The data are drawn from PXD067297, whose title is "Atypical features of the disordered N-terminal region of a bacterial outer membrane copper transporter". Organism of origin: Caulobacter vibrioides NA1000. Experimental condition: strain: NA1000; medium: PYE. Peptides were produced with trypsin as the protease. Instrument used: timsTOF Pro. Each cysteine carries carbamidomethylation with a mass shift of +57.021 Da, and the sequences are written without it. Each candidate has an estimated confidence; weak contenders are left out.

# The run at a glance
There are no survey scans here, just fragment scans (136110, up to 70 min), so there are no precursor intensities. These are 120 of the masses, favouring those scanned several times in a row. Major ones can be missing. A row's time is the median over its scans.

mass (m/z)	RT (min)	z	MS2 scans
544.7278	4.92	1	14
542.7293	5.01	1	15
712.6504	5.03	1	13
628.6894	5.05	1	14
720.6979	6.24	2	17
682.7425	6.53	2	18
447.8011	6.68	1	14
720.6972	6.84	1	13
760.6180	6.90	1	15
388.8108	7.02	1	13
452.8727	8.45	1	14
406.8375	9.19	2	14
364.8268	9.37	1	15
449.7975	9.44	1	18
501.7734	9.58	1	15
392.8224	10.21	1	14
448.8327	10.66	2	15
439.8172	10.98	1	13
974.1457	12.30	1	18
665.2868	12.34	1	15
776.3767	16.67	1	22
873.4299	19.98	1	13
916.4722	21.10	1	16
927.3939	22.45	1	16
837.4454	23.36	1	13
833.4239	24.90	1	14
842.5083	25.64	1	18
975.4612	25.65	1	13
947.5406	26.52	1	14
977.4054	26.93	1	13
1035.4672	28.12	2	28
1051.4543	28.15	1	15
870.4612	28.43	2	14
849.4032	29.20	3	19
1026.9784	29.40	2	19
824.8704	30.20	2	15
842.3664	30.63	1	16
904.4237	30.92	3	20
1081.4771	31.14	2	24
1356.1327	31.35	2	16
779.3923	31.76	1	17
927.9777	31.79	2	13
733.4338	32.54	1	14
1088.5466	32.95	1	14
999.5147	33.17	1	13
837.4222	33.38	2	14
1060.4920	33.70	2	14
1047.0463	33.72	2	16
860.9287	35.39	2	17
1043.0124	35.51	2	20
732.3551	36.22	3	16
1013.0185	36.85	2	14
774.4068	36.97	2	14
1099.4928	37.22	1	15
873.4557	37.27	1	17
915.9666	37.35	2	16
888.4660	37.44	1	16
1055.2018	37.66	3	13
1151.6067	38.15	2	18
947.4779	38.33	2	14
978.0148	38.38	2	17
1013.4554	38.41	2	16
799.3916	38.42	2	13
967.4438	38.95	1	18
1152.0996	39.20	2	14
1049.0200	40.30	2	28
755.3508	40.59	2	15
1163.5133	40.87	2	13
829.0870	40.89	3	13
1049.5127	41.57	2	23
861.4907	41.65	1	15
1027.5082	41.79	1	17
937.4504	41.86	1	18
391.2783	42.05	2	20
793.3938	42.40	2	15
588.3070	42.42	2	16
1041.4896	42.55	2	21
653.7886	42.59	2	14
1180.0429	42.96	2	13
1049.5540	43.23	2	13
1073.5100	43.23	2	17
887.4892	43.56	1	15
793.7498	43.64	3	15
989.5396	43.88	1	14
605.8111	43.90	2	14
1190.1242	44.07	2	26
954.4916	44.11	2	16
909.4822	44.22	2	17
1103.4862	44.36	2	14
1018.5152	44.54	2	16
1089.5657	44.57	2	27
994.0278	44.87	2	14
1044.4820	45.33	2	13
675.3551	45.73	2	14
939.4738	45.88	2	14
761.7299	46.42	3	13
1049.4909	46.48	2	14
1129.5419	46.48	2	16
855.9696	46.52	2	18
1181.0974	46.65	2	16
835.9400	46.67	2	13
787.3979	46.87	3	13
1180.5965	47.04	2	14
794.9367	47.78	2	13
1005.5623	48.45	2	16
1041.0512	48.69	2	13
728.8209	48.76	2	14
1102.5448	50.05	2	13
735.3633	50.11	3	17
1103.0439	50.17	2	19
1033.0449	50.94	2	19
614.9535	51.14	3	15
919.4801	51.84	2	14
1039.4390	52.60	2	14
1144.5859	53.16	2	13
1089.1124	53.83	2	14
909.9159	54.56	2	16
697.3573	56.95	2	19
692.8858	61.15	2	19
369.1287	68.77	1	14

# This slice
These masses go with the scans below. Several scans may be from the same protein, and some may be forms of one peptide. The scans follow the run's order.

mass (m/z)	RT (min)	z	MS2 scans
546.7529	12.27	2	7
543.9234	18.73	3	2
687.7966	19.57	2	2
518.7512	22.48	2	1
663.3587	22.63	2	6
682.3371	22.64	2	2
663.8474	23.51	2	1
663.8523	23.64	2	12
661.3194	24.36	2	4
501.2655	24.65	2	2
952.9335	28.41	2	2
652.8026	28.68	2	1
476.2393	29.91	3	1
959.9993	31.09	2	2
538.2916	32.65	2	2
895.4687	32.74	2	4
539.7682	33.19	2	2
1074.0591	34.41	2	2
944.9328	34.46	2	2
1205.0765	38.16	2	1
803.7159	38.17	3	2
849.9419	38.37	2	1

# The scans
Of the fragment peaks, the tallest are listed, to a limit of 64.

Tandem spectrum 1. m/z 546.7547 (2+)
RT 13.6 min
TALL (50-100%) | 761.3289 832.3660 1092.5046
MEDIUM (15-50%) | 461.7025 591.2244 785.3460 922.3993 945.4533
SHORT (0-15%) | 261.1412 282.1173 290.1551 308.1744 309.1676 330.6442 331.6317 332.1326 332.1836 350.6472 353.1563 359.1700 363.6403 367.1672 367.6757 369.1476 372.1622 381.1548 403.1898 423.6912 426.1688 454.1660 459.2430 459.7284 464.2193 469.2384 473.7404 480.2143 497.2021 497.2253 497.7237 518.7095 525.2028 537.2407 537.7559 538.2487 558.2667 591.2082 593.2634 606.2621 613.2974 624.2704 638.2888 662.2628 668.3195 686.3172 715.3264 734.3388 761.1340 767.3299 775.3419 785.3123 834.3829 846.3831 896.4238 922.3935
Annotated peaks: 261.1412 is y2+, 332.1836 is y3+, 469.2384 is y4+, 613.2974 is y6+, 785.3460 is y8+, 922.3993 is y9+, 461.7025 is y9++, 497.2253 is y10++, 308.1744 is b3+, 480.2143 is b5+, 624.2704 is b7+, 761.3289 is b8+, 832.3660 is b9+, 945.4533 is b10+, 767.3299 is y8-H2O+, 606.2621 is b7-H2O+, 372.1622 is b8-H2O++, 464.2193 is b10-H2O++, 537.7559 is parent-H2O++, 538.2487 is parent-NH3++, 1092.5046 is parent+, 282.1173 is int. SGH, 353.1563 is int. SGHA, 497.7237 is y10++ M+1
Peptide call: VAHGDSGHALE [firm, 99%]
Source protein: TonB-dependent receptor (CCNA_03227, A0A0H3CB54)

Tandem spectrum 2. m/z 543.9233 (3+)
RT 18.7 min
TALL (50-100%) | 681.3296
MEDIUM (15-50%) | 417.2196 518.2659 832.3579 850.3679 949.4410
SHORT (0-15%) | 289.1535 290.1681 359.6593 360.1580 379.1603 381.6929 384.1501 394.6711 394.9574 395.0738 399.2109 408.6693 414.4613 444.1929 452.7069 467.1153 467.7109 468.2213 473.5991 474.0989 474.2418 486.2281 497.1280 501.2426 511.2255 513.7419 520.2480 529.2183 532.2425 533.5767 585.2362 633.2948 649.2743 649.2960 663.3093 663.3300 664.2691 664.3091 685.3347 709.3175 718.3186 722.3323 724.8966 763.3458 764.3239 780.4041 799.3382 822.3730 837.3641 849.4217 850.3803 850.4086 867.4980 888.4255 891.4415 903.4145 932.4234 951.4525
Annotated peaks: 417.2196 is y4+, 518.2659 is y5+, 681.3296 is y6+, 780.4041 is y7+, 486.2281 is b4+, 649.2960 is b5+, 763.3458 is b6+, 850.3679 is b7+, 949.4410 is b8+, 399.2109 is y4-H2O+, 501.2426 is y5-NH3+, 663.3300 is y6-H2O+, 664.3091 is y6-NH3+, 381.6929 is y7-H2O++, 849.4217 is y8-H2O+, 850.4086 is y8-NH3+, 468.2213 is b4-H2O+, 832.3579 is b7-H2O+, 932.4234 is b8-NH3+, 822.3730 is a7+
Peptide call: VRDDYNSVYTQGGR [firm, 99%]
Source protein: TonB-dependent receptor (CCNA_03227, A0A0H3CB54)

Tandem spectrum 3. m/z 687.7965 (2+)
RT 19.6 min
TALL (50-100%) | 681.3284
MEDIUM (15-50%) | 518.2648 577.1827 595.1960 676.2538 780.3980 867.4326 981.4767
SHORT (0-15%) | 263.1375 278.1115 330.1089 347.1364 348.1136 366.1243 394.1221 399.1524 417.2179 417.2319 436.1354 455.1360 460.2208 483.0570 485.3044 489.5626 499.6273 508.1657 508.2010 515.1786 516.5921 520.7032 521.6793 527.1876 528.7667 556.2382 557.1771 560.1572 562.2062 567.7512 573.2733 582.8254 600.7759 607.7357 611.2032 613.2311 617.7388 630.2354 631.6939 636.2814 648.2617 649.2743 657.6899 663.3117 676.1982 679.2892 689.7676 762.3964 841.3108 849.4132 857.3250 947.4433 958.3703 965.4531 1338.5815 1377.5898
Against scan 2, the neutral mass is about 255.17 Da lighter. Recurring here: scan 2's y4+, y5+, y6+ and y7+. Shifted by that mass: scan 2's b5+ to 394.1221 (b3+ here), b6+ to 508.1657 (b4+ here), b7+ to 595.1960 (b5+ here).
Annotated peaks: 417.2179 is y4+, 518.2648 is y5+, 681.3284 is y6+, 780.3980 is y7+, 867.4326 is y8+, 981.4767 is y9+, 394.1221 is b3+, 508.1657 is b4+, 595.1960 is b5+, 857.3250 is b7+, 958.3703 is b8+, 663.3117 is y6-H2O+, 849.4132 is y8-H2O+, 577.1827 is b5-H2O+, 676.2538 is b6-H2O+, 366.1243 is a3+, 679.2892 is parent-NH3++, 263.1375 is int. VY, 278.1115 is int. YN
Peptide call: DDYNSVYTQGGR [firm, 99%]
Source protein: TonB-dependent receptor (CCNA_03227, A0A0H3CB54)

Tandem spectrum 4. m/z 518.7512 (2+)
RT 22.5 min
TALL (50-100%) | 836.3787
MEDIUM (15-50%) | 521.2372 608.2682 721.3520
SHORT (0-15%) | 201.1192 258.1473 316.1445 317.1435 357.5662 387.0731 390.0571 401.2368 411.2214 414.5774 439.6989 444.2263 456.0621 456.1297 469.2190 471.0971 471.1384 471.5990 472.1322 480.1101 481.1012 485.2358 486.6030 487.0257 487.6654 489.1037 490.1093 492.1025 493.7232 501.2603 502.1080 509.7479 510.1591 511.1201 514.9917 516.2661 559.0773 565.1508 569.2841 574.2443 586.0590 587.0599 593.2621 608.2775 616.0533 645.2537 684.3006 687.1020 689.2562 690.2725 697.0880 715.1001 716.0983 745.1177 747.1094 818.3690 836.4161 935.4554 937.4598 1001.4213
Annotated peaks: 521.2372 is y5+, 608.2682 is y6+, 721.3520 is y7+, 836.3787 is y8+, 935.4554 is y9+, 516.2661 is b5+, 258.1473 is y2-H2O+, 818.3690 is y8-H2O+, 411.2214 is b4-H2O+, 509.7479 is parent-H2O++
Peptide call: TVDLSGGMEK [firm, 99%]
Source protein: TonB-dependent receptor (CCNA_03227, A0A0H3CB54)

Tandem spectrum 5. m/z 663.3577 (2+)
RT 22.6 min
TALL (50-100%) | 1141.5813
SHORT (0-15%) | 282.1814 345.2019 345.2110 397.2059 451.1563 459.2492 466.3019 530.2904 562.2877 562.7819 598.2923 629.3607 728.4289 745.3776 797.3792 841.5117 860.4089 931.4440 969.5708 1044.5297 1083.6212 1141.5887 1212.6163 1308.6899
Annotated peaks: 345.2110 is y3+, 459.2492 is y4+, 530.2904 is y5+, 745.3776 is y7+, 860.4089 is y8+, 931.4440 is y9+, 1044.5297 is y10+, 1141.5813 is y11+, 1212.6163 is y12+, 282.1814 is b3+, 466.3019 is b5+, 562.2877 is y11-H2O++, 562.7819 is y11-NH3++, 598.2923 is y12-NH3++, 397.2059 is int. PLAD
Peptide call: IAPLADSQANPTK [firm, 99%]
Source protein: Putative NAD(P)H nitroreductase (CCNA_02736, A0A0H3CCZ5)
Probably mixed in: NQNGAIVAQSVPK (2+, m/z 663.36): 629.3607 is y6+, 728.4289 is y7+, 841.5117 is y8+, 969.5708 is y10+

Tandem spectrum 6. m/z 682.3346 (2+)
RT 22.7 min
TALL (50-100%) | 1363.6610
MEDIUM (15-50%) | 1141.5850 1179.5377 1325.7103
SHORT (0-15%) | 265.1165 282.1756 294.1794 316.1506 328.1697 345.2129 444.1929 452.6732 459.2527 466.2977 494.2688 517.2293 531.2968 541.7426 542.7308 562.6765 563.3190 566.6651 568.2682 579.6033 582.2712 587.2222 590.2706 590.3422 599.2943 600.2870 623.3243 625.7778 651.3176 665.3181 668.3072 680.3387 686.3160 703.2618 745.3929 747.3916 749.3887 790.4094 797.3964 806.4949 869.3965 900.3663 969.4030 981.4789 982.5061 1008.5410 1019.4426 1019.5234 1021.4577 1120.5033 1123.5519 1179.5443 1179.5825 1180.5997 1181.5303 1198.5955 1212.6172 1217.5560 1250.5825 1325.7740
Relative to scan 5, this peptide measures about 37.95 Da heavier. Recurring here: scan 5's b3+, b5+, y3+, y4+ and y7+. Moved by the same mass: that scan's y9+ to 969.4030, y11+ to 1179.5377, y12+ to 1250.5825.
Annotated peaks: 345.2129 is y3+, 459.2527 is y4+, 745.3929 is y7+, 969.4030 is y9+, 541.7426 is y10++, 1179.5377 is y11+, 590.2706 is y11++, 1250.5825 is y12+, 282.1756 is b3+, 466.2977 is b5+, 1019.4426 is b10+, 1217.5560 is b12+, 1363.6610 is parent+
Peptide call: IAPLADSQANPTK with a potassium ion in place of a proton (+37.956 Da) (unlocalised) [good, 90%]
Source protein: Putative NAD(P)H nitroreductase (CCNA_02736, A0A0H3CCZ5)

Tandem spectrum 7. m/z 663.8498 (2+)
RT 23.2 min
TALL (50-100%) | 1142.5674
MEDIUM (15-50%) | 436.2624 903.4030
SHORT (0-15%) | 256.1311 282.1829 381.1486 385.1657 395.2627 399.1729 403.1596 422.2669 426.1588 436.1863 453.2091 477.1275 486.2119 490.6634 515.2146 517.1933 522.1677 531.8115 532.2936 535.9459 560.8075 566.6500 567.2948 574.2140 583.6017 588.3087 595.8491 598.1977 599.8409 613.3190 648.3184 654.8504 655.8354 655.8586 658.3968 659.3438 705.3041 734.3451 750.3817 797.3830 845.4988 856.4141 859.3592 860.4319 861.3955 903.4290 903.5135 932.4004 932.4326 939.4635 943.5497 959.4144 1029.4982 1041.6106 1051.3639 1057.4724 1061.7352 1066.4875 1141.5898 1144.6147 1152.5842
Annotated peaks: 659.3438 is y6+, 861.3955 is y8+, 932.4326 is y9+, 1142.5674 is y11+, 282.1829 is b3+, 395.2627 is b4+, 654.8504 is parent-H2O++
Peptide call: IAPLADSQ[Deamidated]ANPTK [speculative, 25%]; else IAPLADSQAN[Deamidated]PTK [speculative, 10%]; else something else [fair, 65%]
Localization is not certain.
Source protein: Putative NAD(P)H nitroreductase (CCNA_02736, A0A0H3CCZ5), if the peptide is right

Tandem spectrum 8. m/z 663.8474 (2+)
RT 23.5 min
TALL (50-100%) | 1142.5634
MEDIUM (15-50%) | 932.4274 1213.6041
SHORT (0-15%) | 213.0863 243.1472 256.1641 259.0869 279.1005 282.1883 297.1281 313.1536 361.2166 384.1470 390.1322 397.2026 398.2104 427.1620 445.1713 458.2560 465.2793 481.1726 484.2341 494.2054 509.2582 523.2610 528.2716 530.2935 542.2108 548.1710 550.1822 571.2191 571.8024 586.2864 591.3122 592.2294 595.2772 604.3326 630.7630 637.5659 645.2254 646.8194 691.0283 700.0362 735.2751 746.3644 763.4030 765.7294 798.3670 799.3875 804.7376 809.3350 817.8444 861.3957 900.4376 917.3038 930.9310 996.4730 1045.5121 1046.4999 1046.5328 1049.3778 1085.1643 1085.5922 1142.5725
Compared with scan 5, the neutral mass is about 0.98 Da heavier. Recurring here: that scan's y5+. Moved by the same mass: that scan's y7+ to 746.3644, y8+ to 861.3957, y9+ to 932.4274, y10+ to 1045.5121, y11+ to 1142.5725.
Annotated peaks: 530.2935 is y5+, 746.3644 is y7+, 861.3957 is y8+, 932.4274 is y9+, 1045.5121 is y10+, 523.2610 is y10++, 1142.5725 is y11+, 1213.6041 is y12+
Peptide call: IAPLADSQ[Deamidated]ANPTK [good, 95%]
Source protein: Putative NAD(P)H nitroreductase (CCNA_02736, A0A0H3CCZ5)

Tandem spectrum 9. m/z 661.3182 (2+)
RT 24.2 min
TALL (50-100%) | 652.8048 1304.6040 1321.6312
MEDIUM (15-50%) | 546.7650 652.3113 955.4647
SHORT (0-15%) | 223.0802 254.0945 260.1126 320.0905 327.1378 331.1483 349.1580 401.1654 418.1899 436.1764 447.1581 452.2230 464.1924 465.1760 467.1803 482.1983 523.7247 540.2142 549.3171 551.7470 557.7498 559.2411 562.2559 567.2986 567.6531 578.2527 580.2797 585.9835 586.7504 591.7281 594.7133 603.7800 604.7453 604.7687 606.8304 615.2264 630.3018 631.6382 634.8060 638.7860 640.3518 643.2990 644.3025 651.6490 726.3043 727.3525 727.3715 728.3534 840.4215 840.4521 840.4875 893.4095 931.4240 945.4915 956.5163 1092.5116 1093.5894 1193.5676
Annotated peaks: 452.2230 is y3+, 580.2797 is y4+, 727.3525 is y5+, 840.4215 is y6+, 955.4647 is y7+, 1092.5116 is y8+, 546.7650 is y8++, 1193.5676 is y9+, 482.1983 is b4+, 349.1580 is b3-H2O+, 464.1924 is b4-H2O+, 465.1760 is b4-NH3+, 578.2527 is b5-NH3+, 652.3113 is parent-H2O++, 652.8048 is parent-NH3++, 1321.6312 is parent+
Peptide call: QTHDIFQNYR [firm, 99%]
Source protein: TonB-dependent receptor (CCNA_03227, A0A0H3CB54)

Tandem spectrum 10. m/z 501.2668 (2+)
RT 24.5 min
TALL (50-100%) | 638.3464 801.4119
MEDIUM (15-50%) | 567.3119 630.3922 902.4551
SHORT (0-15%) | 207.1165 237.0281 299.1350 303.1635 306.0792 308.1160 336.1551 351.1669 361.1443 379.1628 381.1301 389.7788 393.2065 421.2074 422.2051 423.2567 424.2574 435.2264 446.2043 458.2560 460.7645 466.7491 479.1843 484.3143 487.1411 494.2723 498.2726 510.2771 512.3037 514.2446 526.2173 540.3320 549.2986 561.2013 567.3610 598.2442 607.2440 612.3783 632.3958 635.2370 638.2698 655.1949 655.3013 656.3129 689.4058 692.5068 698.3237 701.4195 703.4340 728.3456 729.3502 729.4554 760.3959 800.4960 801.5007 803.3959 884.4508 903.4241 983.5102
Annotated peaks: 423.2567 is y3+, 567.3119 is y5+, 638.3464 is y6+, 801.4119 is y7+, 902.4551 is y8+, 435.2264 is b4+, 549.2986 is y5-H2O+, 884.4508 is y8-H2O+, 336.1551 is int. TYA, 421.2074 is int. GSYL
Peptide call: VTYAGSYLK [firm, 99%]
Source protein: TonB-dependent receptor (CCNA_03227, A0A0H3CB54)

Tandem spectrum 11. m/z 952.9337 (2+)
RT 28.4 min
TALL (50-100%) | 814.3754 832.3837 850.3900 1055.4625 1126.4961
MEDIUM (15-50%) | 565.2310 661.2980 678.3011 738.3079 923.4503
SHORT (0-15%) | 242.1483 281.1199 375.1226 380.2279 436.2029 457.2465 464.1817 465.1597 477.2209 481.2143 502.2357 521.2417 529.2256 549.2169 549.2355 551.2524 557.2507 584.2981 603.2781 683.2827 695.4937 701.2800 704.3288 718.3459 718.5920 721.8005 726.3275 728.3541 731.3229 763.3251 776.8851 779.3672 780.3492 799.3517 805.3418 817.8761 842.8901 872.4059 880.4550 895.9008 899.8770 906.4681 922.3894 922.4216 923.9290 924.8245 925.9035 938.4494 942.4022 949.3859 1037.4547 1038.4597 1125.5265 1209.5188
Annotated peaks: 1055.4625 is y10+, 1126.4961 is y11+, 464.1817 is b5+, 565.2310 is b6+, 678.3011 is b7+, 779.3672 is b8+, 850.3900 is b9+, 557.2507 is y5-H2O+, 1037.4547 is y10-H2O+, 1209.5188 is y12-H2O+, 832.3837 is b9-H2O+, 242.1483 is int. QL, 1038.4597 is y10-H2O+ M+1
Peptide call: SASAM[Oxidation]TLTAPGPNDEQLGE [fair, 75%]; else something else [speculative, 25%]
Source protein: Putative NAD(P)H nitroreductase (CCNA_02736, A0A0H3CCZ5), if the peptide is right

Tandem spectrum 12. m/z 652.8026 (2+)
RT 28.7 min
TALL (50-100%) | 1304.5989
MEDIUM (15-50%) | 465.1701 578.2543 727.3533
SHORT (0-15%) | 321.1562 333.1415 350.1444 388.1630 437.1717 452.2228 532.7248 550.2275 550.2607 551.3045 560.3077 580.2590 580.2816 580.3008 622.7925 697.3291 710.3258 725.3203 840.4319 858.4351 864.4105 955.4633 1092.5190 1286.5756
Compared with scan 9, the neutral mass is about 17.03 Da lighter. Recurring here: scan 9's y3+, y4+, y5+, y6+, y7+ and y8+. Shifted by that mass: that scan's b4+ to 465.1701.
Annotated peaks: 452.2228 is y3+, 580.2816 is y4+, 727.3533 is y5+, 840.4319 is y6+, 955.4633 is y7+, 1092.5190 is y8+, 350.1444 is b3+, 465.1701 is b4+, 578.2543 is b5+, 725.3203 is b6+, 321.1562 is y2-NH3+, 710.3258 is y5-NH3+, 550.2607 is a5+, 697.3291 is a6+, 1304.5989 is parent+
Peptide call: [Gln->pyro-Glu]-QTHDIFQNYR [firm, 99%]
Source protein: TonB-dependent receptor (CCNA_03227, A0A0H3CB54)

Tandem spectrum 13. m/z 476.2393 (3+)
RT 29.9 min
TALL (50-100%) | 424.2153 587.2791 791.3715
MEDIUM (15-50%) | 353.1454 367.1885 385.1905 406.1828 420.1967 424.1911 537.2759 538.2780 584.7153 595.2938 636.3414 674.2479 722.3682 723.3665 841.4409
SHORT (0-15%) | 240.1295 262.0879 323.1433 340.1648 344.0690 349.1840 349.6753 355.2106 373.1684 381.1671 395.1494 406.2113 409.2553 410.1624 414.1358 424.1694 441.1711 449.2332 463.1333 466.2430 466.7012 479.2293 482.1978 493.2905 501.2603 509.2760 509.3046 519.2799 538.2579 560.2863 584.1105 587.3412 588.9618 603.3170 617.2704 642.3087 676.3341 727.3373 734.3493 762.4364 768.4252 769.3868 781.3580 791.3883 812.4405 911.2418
Annotated peaks: 367.1885 is y3+, 424.2153 is y4+, 587.2791 is y5+, 734.3493 is y6+, 791.3715 is y7+, 323.1433 is b3+, 424.1911 is b4+, 537.2759 is b5+, 636.3414 is b6+, 349.1840 is y3-H2O+, 406.1828 is b4-H2O+, 676.3341 is b7-NH3+, 509.2760 is a5+, 441.1711 is int. YGYG
Peptide call: AHNTLVGFYGYGK [firm, 99%]
Source protein: TonB-dependent receptor (CCNA_03227, A0A0H3CB54)

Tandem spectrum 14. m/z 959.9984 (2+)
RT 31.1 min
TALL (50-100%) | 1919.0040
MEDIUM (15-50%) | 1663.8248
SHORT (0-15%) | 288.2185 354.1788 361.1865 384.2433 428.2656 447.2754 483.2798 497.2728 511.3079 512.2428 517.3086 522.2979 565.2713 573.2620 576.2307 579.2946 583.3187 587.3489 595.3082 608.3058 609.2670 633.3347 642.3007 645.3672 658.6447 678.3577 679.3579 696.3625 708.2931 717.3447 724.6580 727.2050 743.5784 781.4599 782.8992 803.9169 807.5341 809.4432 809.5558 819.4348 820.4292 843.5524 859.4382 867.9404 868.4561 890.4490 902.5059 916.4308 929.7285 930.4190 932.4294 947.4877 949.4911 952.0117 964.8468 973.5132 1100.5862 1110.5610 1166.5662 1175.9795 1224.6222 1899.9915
Annotated peaks: 517.3086 is y5+, 645.3672 is y6+, 819.4348 is y8+, 947.4877 is y10+, 1110.5610 is y11+, 803.9169 is y16++, 1663.8248 is y17+, 867.9404 is y18++, 595.3082 is b7+, 696.3625 is b8+, 809.4432 is b9+, 1100.5862 is b12+, 428.2656 is y4-H2O+, 859.4382 is y18-NH3++, 678.3577 is b8-H2O+, 781.4599 is a9+, 1919.0040 is parent+, 354.1788 is int. AGPQ, 497.2728 is int. PQGTL
Peptide call: ALAGPQGTLYGASSQAGTLR [firm, 99%]
Source protein: TonB-dependent receptor (CCNA_03227, A0A0H3CB54)

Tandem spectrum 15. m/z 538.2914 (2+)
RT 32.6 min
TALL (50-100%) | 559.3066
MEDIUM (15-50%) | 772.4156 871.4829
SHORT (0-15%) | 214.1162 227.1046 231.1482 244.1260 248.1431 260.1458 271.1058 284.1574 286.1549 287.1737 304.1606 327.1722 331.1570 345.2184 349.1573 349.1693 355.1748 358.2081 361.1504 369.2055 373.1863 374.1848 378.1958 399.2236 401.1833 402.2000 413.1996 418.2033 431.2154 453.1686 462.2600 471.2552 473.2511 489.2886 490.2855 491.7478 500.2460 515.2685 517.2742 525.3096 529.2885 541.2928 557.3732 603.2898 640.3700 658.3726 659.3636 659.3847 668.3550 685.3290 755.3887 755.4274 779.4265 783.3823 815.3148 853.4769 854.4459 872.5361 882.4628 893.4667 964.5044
Annotated peaks: 349.1693 is y3+, 559.3066 is y5+, 658.3726 is y6+, 772.4156 is y7+, 871.4829 is y8+, 304.1606 is b3+, 418.2033 is b4+, 517.2742 is b5+, 244.1260 is y2-H2O+, 331.1570 is y3-H2O+, 541.2928 is y5-H2O+, 755.3887 is y7-NH3+, 378.1958 is y7-NH3++, 853.4769 is y8-H2O+, 286.1549 is b3-H2O+, 401.1833 is b4-NH3+, 500.2460 is b5-NH3+, 529.2885 is parent-H2O++, 214.1162 is int. VN, 413.1996 is int. PLSD
Peptide call: GFVNVPLSDK [firm, 99%]
Source protein: TonB-dependent receptor (CCNA_03227, A0A0H3CB54)

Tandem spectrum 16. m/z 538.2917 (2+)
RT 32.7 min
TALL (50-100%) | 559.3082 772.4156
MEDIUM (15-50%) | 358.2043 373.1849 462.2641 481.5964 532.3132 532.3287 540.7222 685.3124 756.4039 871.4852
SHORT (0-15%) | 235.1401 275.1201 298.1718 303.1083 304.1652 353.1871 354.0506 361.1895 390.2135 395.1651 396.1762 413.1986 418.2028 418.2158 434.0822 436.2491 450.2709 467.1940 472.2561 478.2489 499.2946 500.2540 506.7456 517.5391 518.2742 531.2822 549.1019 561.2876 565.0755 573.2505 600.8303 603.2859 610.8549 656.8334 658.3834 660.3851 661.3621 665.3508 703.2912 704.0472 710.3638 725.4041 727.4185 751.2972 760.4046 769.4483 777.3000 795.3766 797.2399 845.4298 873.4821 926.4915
The same precursor as scan 15 and at about the same time. Recurring here: that scan's b3+, b4+, y5+, y6+, y7+ and y8+.
Annotated peaks: 462.2641 is y4+, 559.3082 is y5+, 658.3834 is y6+, 772.4156 is y7+, 871.4852 is y8+, 436.2491 is y8++, 304.1652 is b3+, 418.2028 is b4+, 727.4185 is b7+, 500.2540 is b5-NH3+, 390.2135 is a4+, 361.1895 is int. FVN
Peptide call: GFVNVPLSDK [firm, 99%]
Source protein: TonB-dependent receptor (CCNA_03227, A0A0H3CB54)

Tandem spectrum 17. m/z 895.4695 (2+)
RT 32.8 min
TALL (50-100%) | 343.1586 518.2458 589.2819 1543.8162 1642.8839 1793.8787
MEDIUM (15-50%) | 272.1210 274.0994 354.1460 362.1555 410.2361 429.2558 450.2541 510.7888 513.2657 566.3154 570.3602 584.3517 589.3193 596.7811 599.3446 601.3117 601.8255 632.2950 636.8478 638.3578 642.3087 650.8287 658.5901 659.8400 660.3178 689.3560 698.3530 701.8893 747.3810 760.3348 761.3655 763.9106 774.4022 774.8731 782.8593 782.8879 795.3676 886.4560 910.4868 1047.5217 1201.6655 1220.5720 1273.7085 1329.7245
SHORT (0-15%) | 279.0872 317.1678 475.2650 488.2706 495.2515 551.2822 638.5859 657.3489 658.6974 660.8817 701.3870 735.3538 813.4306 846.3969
Annotated peaks: 362.1555 is y3+, 518.2458 is y5+, 589.2819 is y6+, 660.3178 is y7+, 1220.5720 is y13+, 570.3602 is b5+, 1201.6655 is b12+, 636.8478 is b13++, 1329.7245 is b14+, 1543.8162 is b16+, 1642.8839 is b17+, 642.3087 is y7-H2O+, 846.3969 is y9-H2O+, 763.9106 is b16-NH3++, 813.4306 is b17-NH3++, 886.4560 is parent-H2O++, 343.1586 is int. AGVD
Peptide call: IITNKPSTAGFAAGVDVE [good, 90%]
Source protein: TonB-dependent receptor (CCNA_03227, A0A0H3CB54)

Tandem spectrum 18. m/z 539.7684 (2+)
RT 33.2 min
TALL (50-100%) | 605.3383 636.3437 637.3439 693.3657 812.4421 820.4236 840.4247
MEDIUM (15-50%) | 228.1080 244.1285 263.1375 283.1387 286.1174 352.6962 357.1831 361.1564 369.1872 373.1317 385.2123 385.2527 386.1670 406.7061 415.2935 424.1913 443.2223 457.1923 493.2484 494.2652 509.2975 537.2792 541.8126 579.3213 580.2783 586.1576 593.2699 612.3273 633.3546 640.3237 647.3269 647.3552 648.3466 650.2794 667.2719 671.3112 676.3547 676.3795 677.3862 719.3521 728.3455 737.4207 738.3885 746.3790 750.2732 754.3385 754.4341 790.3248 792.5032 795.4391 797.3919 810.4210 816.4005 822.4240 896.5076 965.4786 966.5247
Compared with scan 13, this peptide measures about 348.17 Da lighter. Shared peaks include scan 13's b4+, b5+ and b6+. Shifted by that mass: scan 13's y6+ to 386.1670 (y3+ here).
Annotated peaks: 386.1670 is y3+, 424.1913 is b4+, 537.2792 is b5+, 636.3437 is b6+, 693.3657 is b7+, 840.4247 is b8+, 738.3885 is y7-H2O+, 822.4240 is b8-H2O+, 493.2484 is b9-H2O++, 812.4421 is a8+
Peptide call: AHNTLVGFYG [firm, 98%]
Source protein: TonB-dependent receptor (CCNA_03227, A0A0H3CB54)

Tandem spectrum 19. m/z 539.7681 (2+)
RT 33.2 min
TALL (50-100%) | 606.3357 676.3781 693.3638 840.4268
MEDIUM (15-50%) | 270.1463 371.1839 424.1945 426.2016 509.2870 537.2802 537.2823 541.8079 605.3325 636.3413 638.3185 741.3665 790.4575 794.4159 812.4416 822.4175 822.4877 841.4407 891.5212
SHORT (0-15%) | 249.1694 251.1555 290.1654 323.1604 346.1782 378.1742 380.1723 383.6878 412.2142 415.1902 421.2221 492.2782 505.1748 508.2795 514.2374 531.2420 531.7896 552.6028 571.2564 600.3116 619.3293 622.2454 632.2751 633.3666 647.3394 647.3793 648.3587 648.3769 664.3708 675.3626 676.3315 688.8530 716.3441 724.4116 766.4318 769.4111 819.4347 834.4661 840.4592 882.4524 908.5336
Same precursor as scan 18 and at about the same time. Shared peaks include scan 18's b4+, b5+, b6+, b7+ and b8+.
Annotated peaks: 424.1945 is b4+, 537.2802 is b5+, 636.3413 is b6+, 693.3638 is b7+, 840.4268 is b8+, 619.3293 is b6-NH3+, 675.3626 is b7-H2O+, 676.3315 is b7-NH3+, 822.4175 is b8-H2O+, 412.2142 is b8-NH3++, 812.4416 is a8+
Peptide call: AHNTLVGFYG [good, 95%]
Source protein: TonB-dependent receptor (CCNA_03227, A0A0H3CB54)

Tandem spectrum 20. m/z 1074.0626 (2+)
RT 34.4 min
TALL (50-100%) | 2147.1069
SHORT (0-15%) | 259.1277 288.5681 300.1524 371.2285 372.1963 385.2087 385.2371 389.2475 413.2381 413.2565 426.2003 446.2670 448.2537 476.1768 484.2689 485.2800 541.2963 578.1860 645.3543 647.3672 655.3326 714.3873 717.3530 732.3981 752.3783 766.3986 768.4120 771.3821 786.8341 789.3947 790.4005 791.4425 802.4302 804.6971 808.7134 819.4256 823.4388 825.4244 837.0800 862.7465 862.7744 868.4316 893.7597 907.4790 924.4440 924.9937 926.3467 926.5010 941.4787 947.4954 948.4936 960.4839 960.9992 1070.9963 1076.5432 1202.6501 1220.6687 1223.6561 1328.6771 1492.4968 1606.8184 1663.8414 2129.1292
Relative to scan 14, this peptide measures about 228.13 Da heavier. Recurring here: scan 14's y8+, y10+ and y17+. Shifted by that mass: scan 14's b7+ to 823.4388 (b9+ here).
Annotated peaks: 389.2475 is y3+, 446.2670 is y4+, 732.3981 is y7+, 819.4256 is y8+, 947.4954 is y10+, 1223.6561 is y12+, 1606.8184 is y16+, 1663.8414 is y17+, 300.1524 is b3+, 413.2381 is b4+, 484.2689 is b5+, 541.2963 is b6+, 766.3986 is b8+, 823.4388 is b9+, 1328.6771 is b14+, 714.3873 is y7-H2O+, 2147.1069 is parent+, 385.2087 is int. EALA, 948.4936 is y10+ M+1
Peptide call: VEALAGPQGTLYGASSQAGTLR [firm, 99%]
Source protein: TonB-dependent receptor (CCNA_03227, A0A0H3CB54)

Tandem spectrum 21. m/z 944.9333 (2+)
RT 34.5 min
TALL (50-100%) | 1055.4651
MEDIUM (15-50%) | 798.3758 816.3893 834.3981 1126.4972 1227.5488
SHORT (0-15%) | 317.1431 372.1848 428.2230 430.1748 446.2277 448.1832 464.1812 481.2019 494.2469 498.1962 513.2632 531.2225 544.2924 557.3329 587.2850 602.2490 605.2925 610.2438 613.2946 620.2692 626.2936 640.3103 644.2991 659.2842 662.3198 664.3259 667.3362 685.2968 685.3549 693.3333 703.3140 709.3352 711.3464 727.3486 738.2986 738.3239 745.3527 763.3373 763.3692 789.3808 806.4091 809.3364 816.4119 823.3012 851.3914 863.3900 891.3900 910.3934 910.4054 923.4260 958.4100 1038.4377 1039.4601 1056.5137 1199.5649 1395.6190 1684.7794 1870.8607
Annotated peaks: 446.2277 is y4+, 958.4100 is y9+, 1055.4651 is y10+, 1126.4972 is y11+, 1227.5488 is y12+, 317.1431 is b4+, 448.1832 is b5+, 662.3198 is b7+, 763.3692 is b8+, 834.3981 is b9+, 1199.5649 is b13+, 1684.7794 is b17+, 1038.4377 is y10-NH3+, 430.1748 is b5-H2O+, 531.2225 is b6-H2O+, 644.2991 is b7-H2O+, 745.3527 is b8-H2O+, 816.3893 is b9-H2O+, 806.4091 is a9+, 481.2019 is int. PGPND, 610.2438 is int. PGPNDE
Peptide call: SASAMTLTAPGPNDEQLGE [firm, 99%]
Source protein: Putative NAD(P)H nitroreductase (CCNA_02736, A0A0H3CCZ5)

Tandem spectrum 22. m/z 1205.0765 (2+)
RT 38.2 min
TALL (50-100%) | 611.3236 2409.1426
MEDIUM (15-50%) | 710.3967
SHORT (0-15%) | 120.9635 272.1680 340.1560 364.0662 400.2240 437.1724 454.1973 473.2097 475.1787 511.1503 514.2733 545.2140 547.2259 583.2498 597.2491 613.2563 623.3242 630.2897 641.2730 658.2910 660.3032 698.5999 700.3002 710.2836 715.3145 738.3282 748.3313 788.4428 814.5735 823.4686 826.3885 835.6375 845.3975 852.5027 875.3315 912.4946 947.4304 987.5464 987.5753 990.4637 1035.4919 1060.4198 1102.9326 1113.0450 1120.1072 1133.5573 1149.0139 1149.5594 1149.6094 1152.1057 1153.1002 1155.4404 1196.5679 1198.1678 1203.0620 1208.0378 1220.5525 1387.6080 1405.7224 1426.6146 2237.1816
Annotated peaks: 272.1680 is y2+, 400.2240 is y3+, 514.2733 is y4+, 611.3236 is y5+, 710.3967 is y6+, 823.4686 is y7+, 1149.6094 is y9+, 1405.7224 is y12+, 545.2140 is b5+, 658.2910 is b6+, 641.2730 is b6-NH3+, 826.3885 is b8-H2O+, 1196.5679 is parent-NH3++, 2409.1426 is parent+
Peptide call: NAQCAISVCGAQYYIVPNQPR [firm, 99%]
Source protein: TonB-dependent receptor (CCNA_03227, A0A0H3CB54)

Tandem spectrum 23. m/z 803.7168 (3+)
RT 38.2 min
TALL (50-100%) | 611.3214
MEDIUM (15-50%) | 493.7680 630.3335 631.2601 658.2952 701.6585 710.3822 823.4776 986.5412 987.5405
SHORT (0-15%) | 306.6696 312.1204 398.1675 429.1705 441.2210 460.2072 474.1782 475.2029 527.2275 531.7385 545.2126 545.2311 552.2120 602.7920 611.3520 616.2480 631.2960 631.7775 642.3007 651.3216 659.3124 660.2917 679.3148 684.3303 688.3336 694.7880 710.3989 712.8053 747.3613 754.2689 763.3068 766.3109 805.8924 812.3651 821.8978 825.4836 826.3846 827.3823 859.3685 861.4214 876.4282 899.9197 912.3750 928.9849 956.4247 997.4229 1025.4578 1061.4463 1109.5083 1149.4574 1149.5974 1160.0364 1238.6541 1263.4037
The same neutral mass as scan 22, in a different charge state and at about the same time. The peaks in common include that scan's b5+, b6+, y5+, y6+, y7+ and y9+.
Annotated peaks: 611.3214 is y5+, 710.3989 is y6+, 823.4776 is y7+, 986.5412 is y8+, 493.7680 is y8++, 1149.5974 is y9+, 876.4282 is y15++, 474.1782 is b4+, 545.2126 is b5+, 658.2952 is b6+, 1061.4463 is b10+, 826.3846 is b8-H2O+
Peptide call: NAQCAISVCGAQYYIVPNQPR [good, 90%]
Source protein: TonB-dependent receptor (CCNA_03227, A0A0H3CB54)

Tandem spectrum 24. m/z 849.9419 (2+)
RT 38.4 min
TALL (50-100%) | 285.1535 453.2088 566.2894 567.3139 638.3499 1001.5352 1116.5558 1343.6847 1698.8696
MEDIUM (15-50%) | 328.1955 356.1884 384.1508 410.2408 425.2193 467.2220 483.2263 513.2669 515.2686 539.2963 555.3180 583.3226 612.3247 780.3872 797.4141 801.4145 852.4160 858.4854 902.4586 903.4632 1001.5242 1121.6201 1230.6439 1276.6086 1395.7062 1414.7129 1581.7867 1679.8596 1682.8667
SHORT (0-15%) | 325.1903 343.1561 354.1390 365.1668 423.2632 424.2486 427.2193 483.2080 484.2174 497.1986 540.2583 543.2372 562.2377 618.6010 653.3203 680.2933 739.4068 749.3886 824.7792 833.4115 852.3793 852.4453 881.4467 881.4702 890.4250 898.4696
Against scan 10, this peptide measures about 697.35 Da heavier. The peaks in common include scan 10's y3+, y5+, y6+, y7+ and y8+.
Annotated peaks: 423.2632 is y3+, 567.3139 is y5+, 638.3499 is y6+, 801.4145 is y7+, 902.4586 is y8+, 1001.5352 is y9+, 1116.5558 is y10+, 1343.6847 is y12+, 1414.7129 is y13+, 285.1535 is b3+, 356.1884 is b4+, 583.3226 is b6+, 797.4141 is b8+, 898.4696 is b9+, 1276.6086 is b13+, 453.2088 is b5-NH3+, 566.2894 is b6-NH3+, 780.3872 is b8-NH3+, 881.4467 is b9-NH3+, 328.1955 is a4+, 1698.8696 is parent+
Peptide call: GQVANLDVTYAGSYLK [firm, 99%]
Source protein: TonB-dependent receptor (CCNA_03227, A0A0H3CB54)

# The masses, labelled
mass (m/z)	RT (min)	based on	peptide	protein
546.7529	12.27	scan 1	VAHGDSGHALE	TonB-dependent receptor (A0A0H3CB54)
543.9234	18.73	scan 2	VRDDYNSVYTQGGR	TonB-dependent receptor (A0A0H3CB54)
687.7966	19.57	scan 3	DDYNSVYTQGGR	TonB-dependent receptor (A0A0H3CB54)
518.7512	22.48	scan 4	TVDLSGGMEK	TonB-dependent receptor (A0A0H3CB54)
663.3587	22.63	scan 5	IAPLADSQANPTK	Putative NAD(P)H nitroreductase (A0A0H3CCZ5)
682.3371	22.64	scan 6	IAPLADSQANPTK + a potassium ion in place of a proton (+37.956 Da) (site open)	Putative NAD(P)H nitroreductase (A0A0H3CCZ5)
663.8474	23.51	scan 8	IAPLADSQ[Deamidated]ANPTK	Putative NAD(P)H nitroreductase (A0A0H3CCZ5)
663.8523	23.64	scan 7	IAPLADSQ[Deamidated]ANPTK (only a guess)	Putative NAD(P)H nitroreductase (A0A0H3CCZ5), if the peptide is right
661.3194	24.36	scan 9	QTHDIFQNYR	TonB-dependent receptor (A0A0H3CB54)
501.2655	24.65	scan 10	VTYAGSYLK	TonB-dependent receptor (A0A0H3CB54)
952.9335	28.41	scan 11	SASAM[Oxidation]TLTAPGPNDEQLGE (uncertain)	Putative NAD(P)H nitroreductase (A0A0H3CCZ5), if the peptide is right
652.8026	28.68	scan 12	[Gln->pyro-Glu]-QTHDIFQNYR	TonB-dependent receptor (A0A0H3CB54)
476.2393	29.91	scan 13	AHNTLVGFYGYGK	TonB-dependent receptor (A0A0H3CB54)
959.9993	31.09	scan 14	ALAGPQGTLYGASSQAGTLR	TonB-dependent receptor (A0A0H3CB54)
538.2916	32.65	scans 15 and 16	GFVNVPLSDK	TonB-dependent receptor (A0A0H3CB54)
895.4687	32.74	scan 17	IITNKPSTAGFAAGVDVE	TonB-dependent receptor (A0A0H3CB54)
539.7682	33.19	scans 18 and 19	AHNTLVGFYG	TonB-dependent receptor (A0A0H3CB54)
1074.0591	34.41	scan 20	VEALAGPQGTLYGASSQAGTLR	TonB-dependent receptor (A0A0H3CB54)
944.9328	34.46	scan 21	SASAMTLTAPGPNDEQLGE	Putative NAD(P)H nitroreductase (A0A0H3CCZ5)
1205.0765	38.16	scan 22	NAQCAISVCGAQYYIVPNQPR	TonB-dependent receptor (A0A0H3CB54)
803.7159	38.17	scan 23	NAQCAISVCGAQYYIVPNQPR	TonB-dependent receptor (A0A0H3CB54)
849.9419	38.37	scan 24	GQVANLDVTYAGSYLK	TonB-dependent receptor (A0A0H3CB54)

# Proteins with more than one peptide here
- Scans 1, 2, 3, 4, 9, 10, 12, 13, 14, 15, 16, 17, 18, 19, 20, 22, 23 and 24: 14 peptides of TonB-dependent receptor (CCNA_03227, A0A0H3CB54). These scans cover residues 145-184, 188-208, 252-265, 325-340, 413-422, 476-488, 735-744 and 766-786 of its 796 residues.
- Scans 5, 6, 8 and 21: 2 peptides of Putative NAD(P)H nitroreductase (CCNA_02736, A0A0H3CCZ5). These scans cover residues 32-50 and 84-96 of its 204 residues. Scans 7 and 11 may belong here too.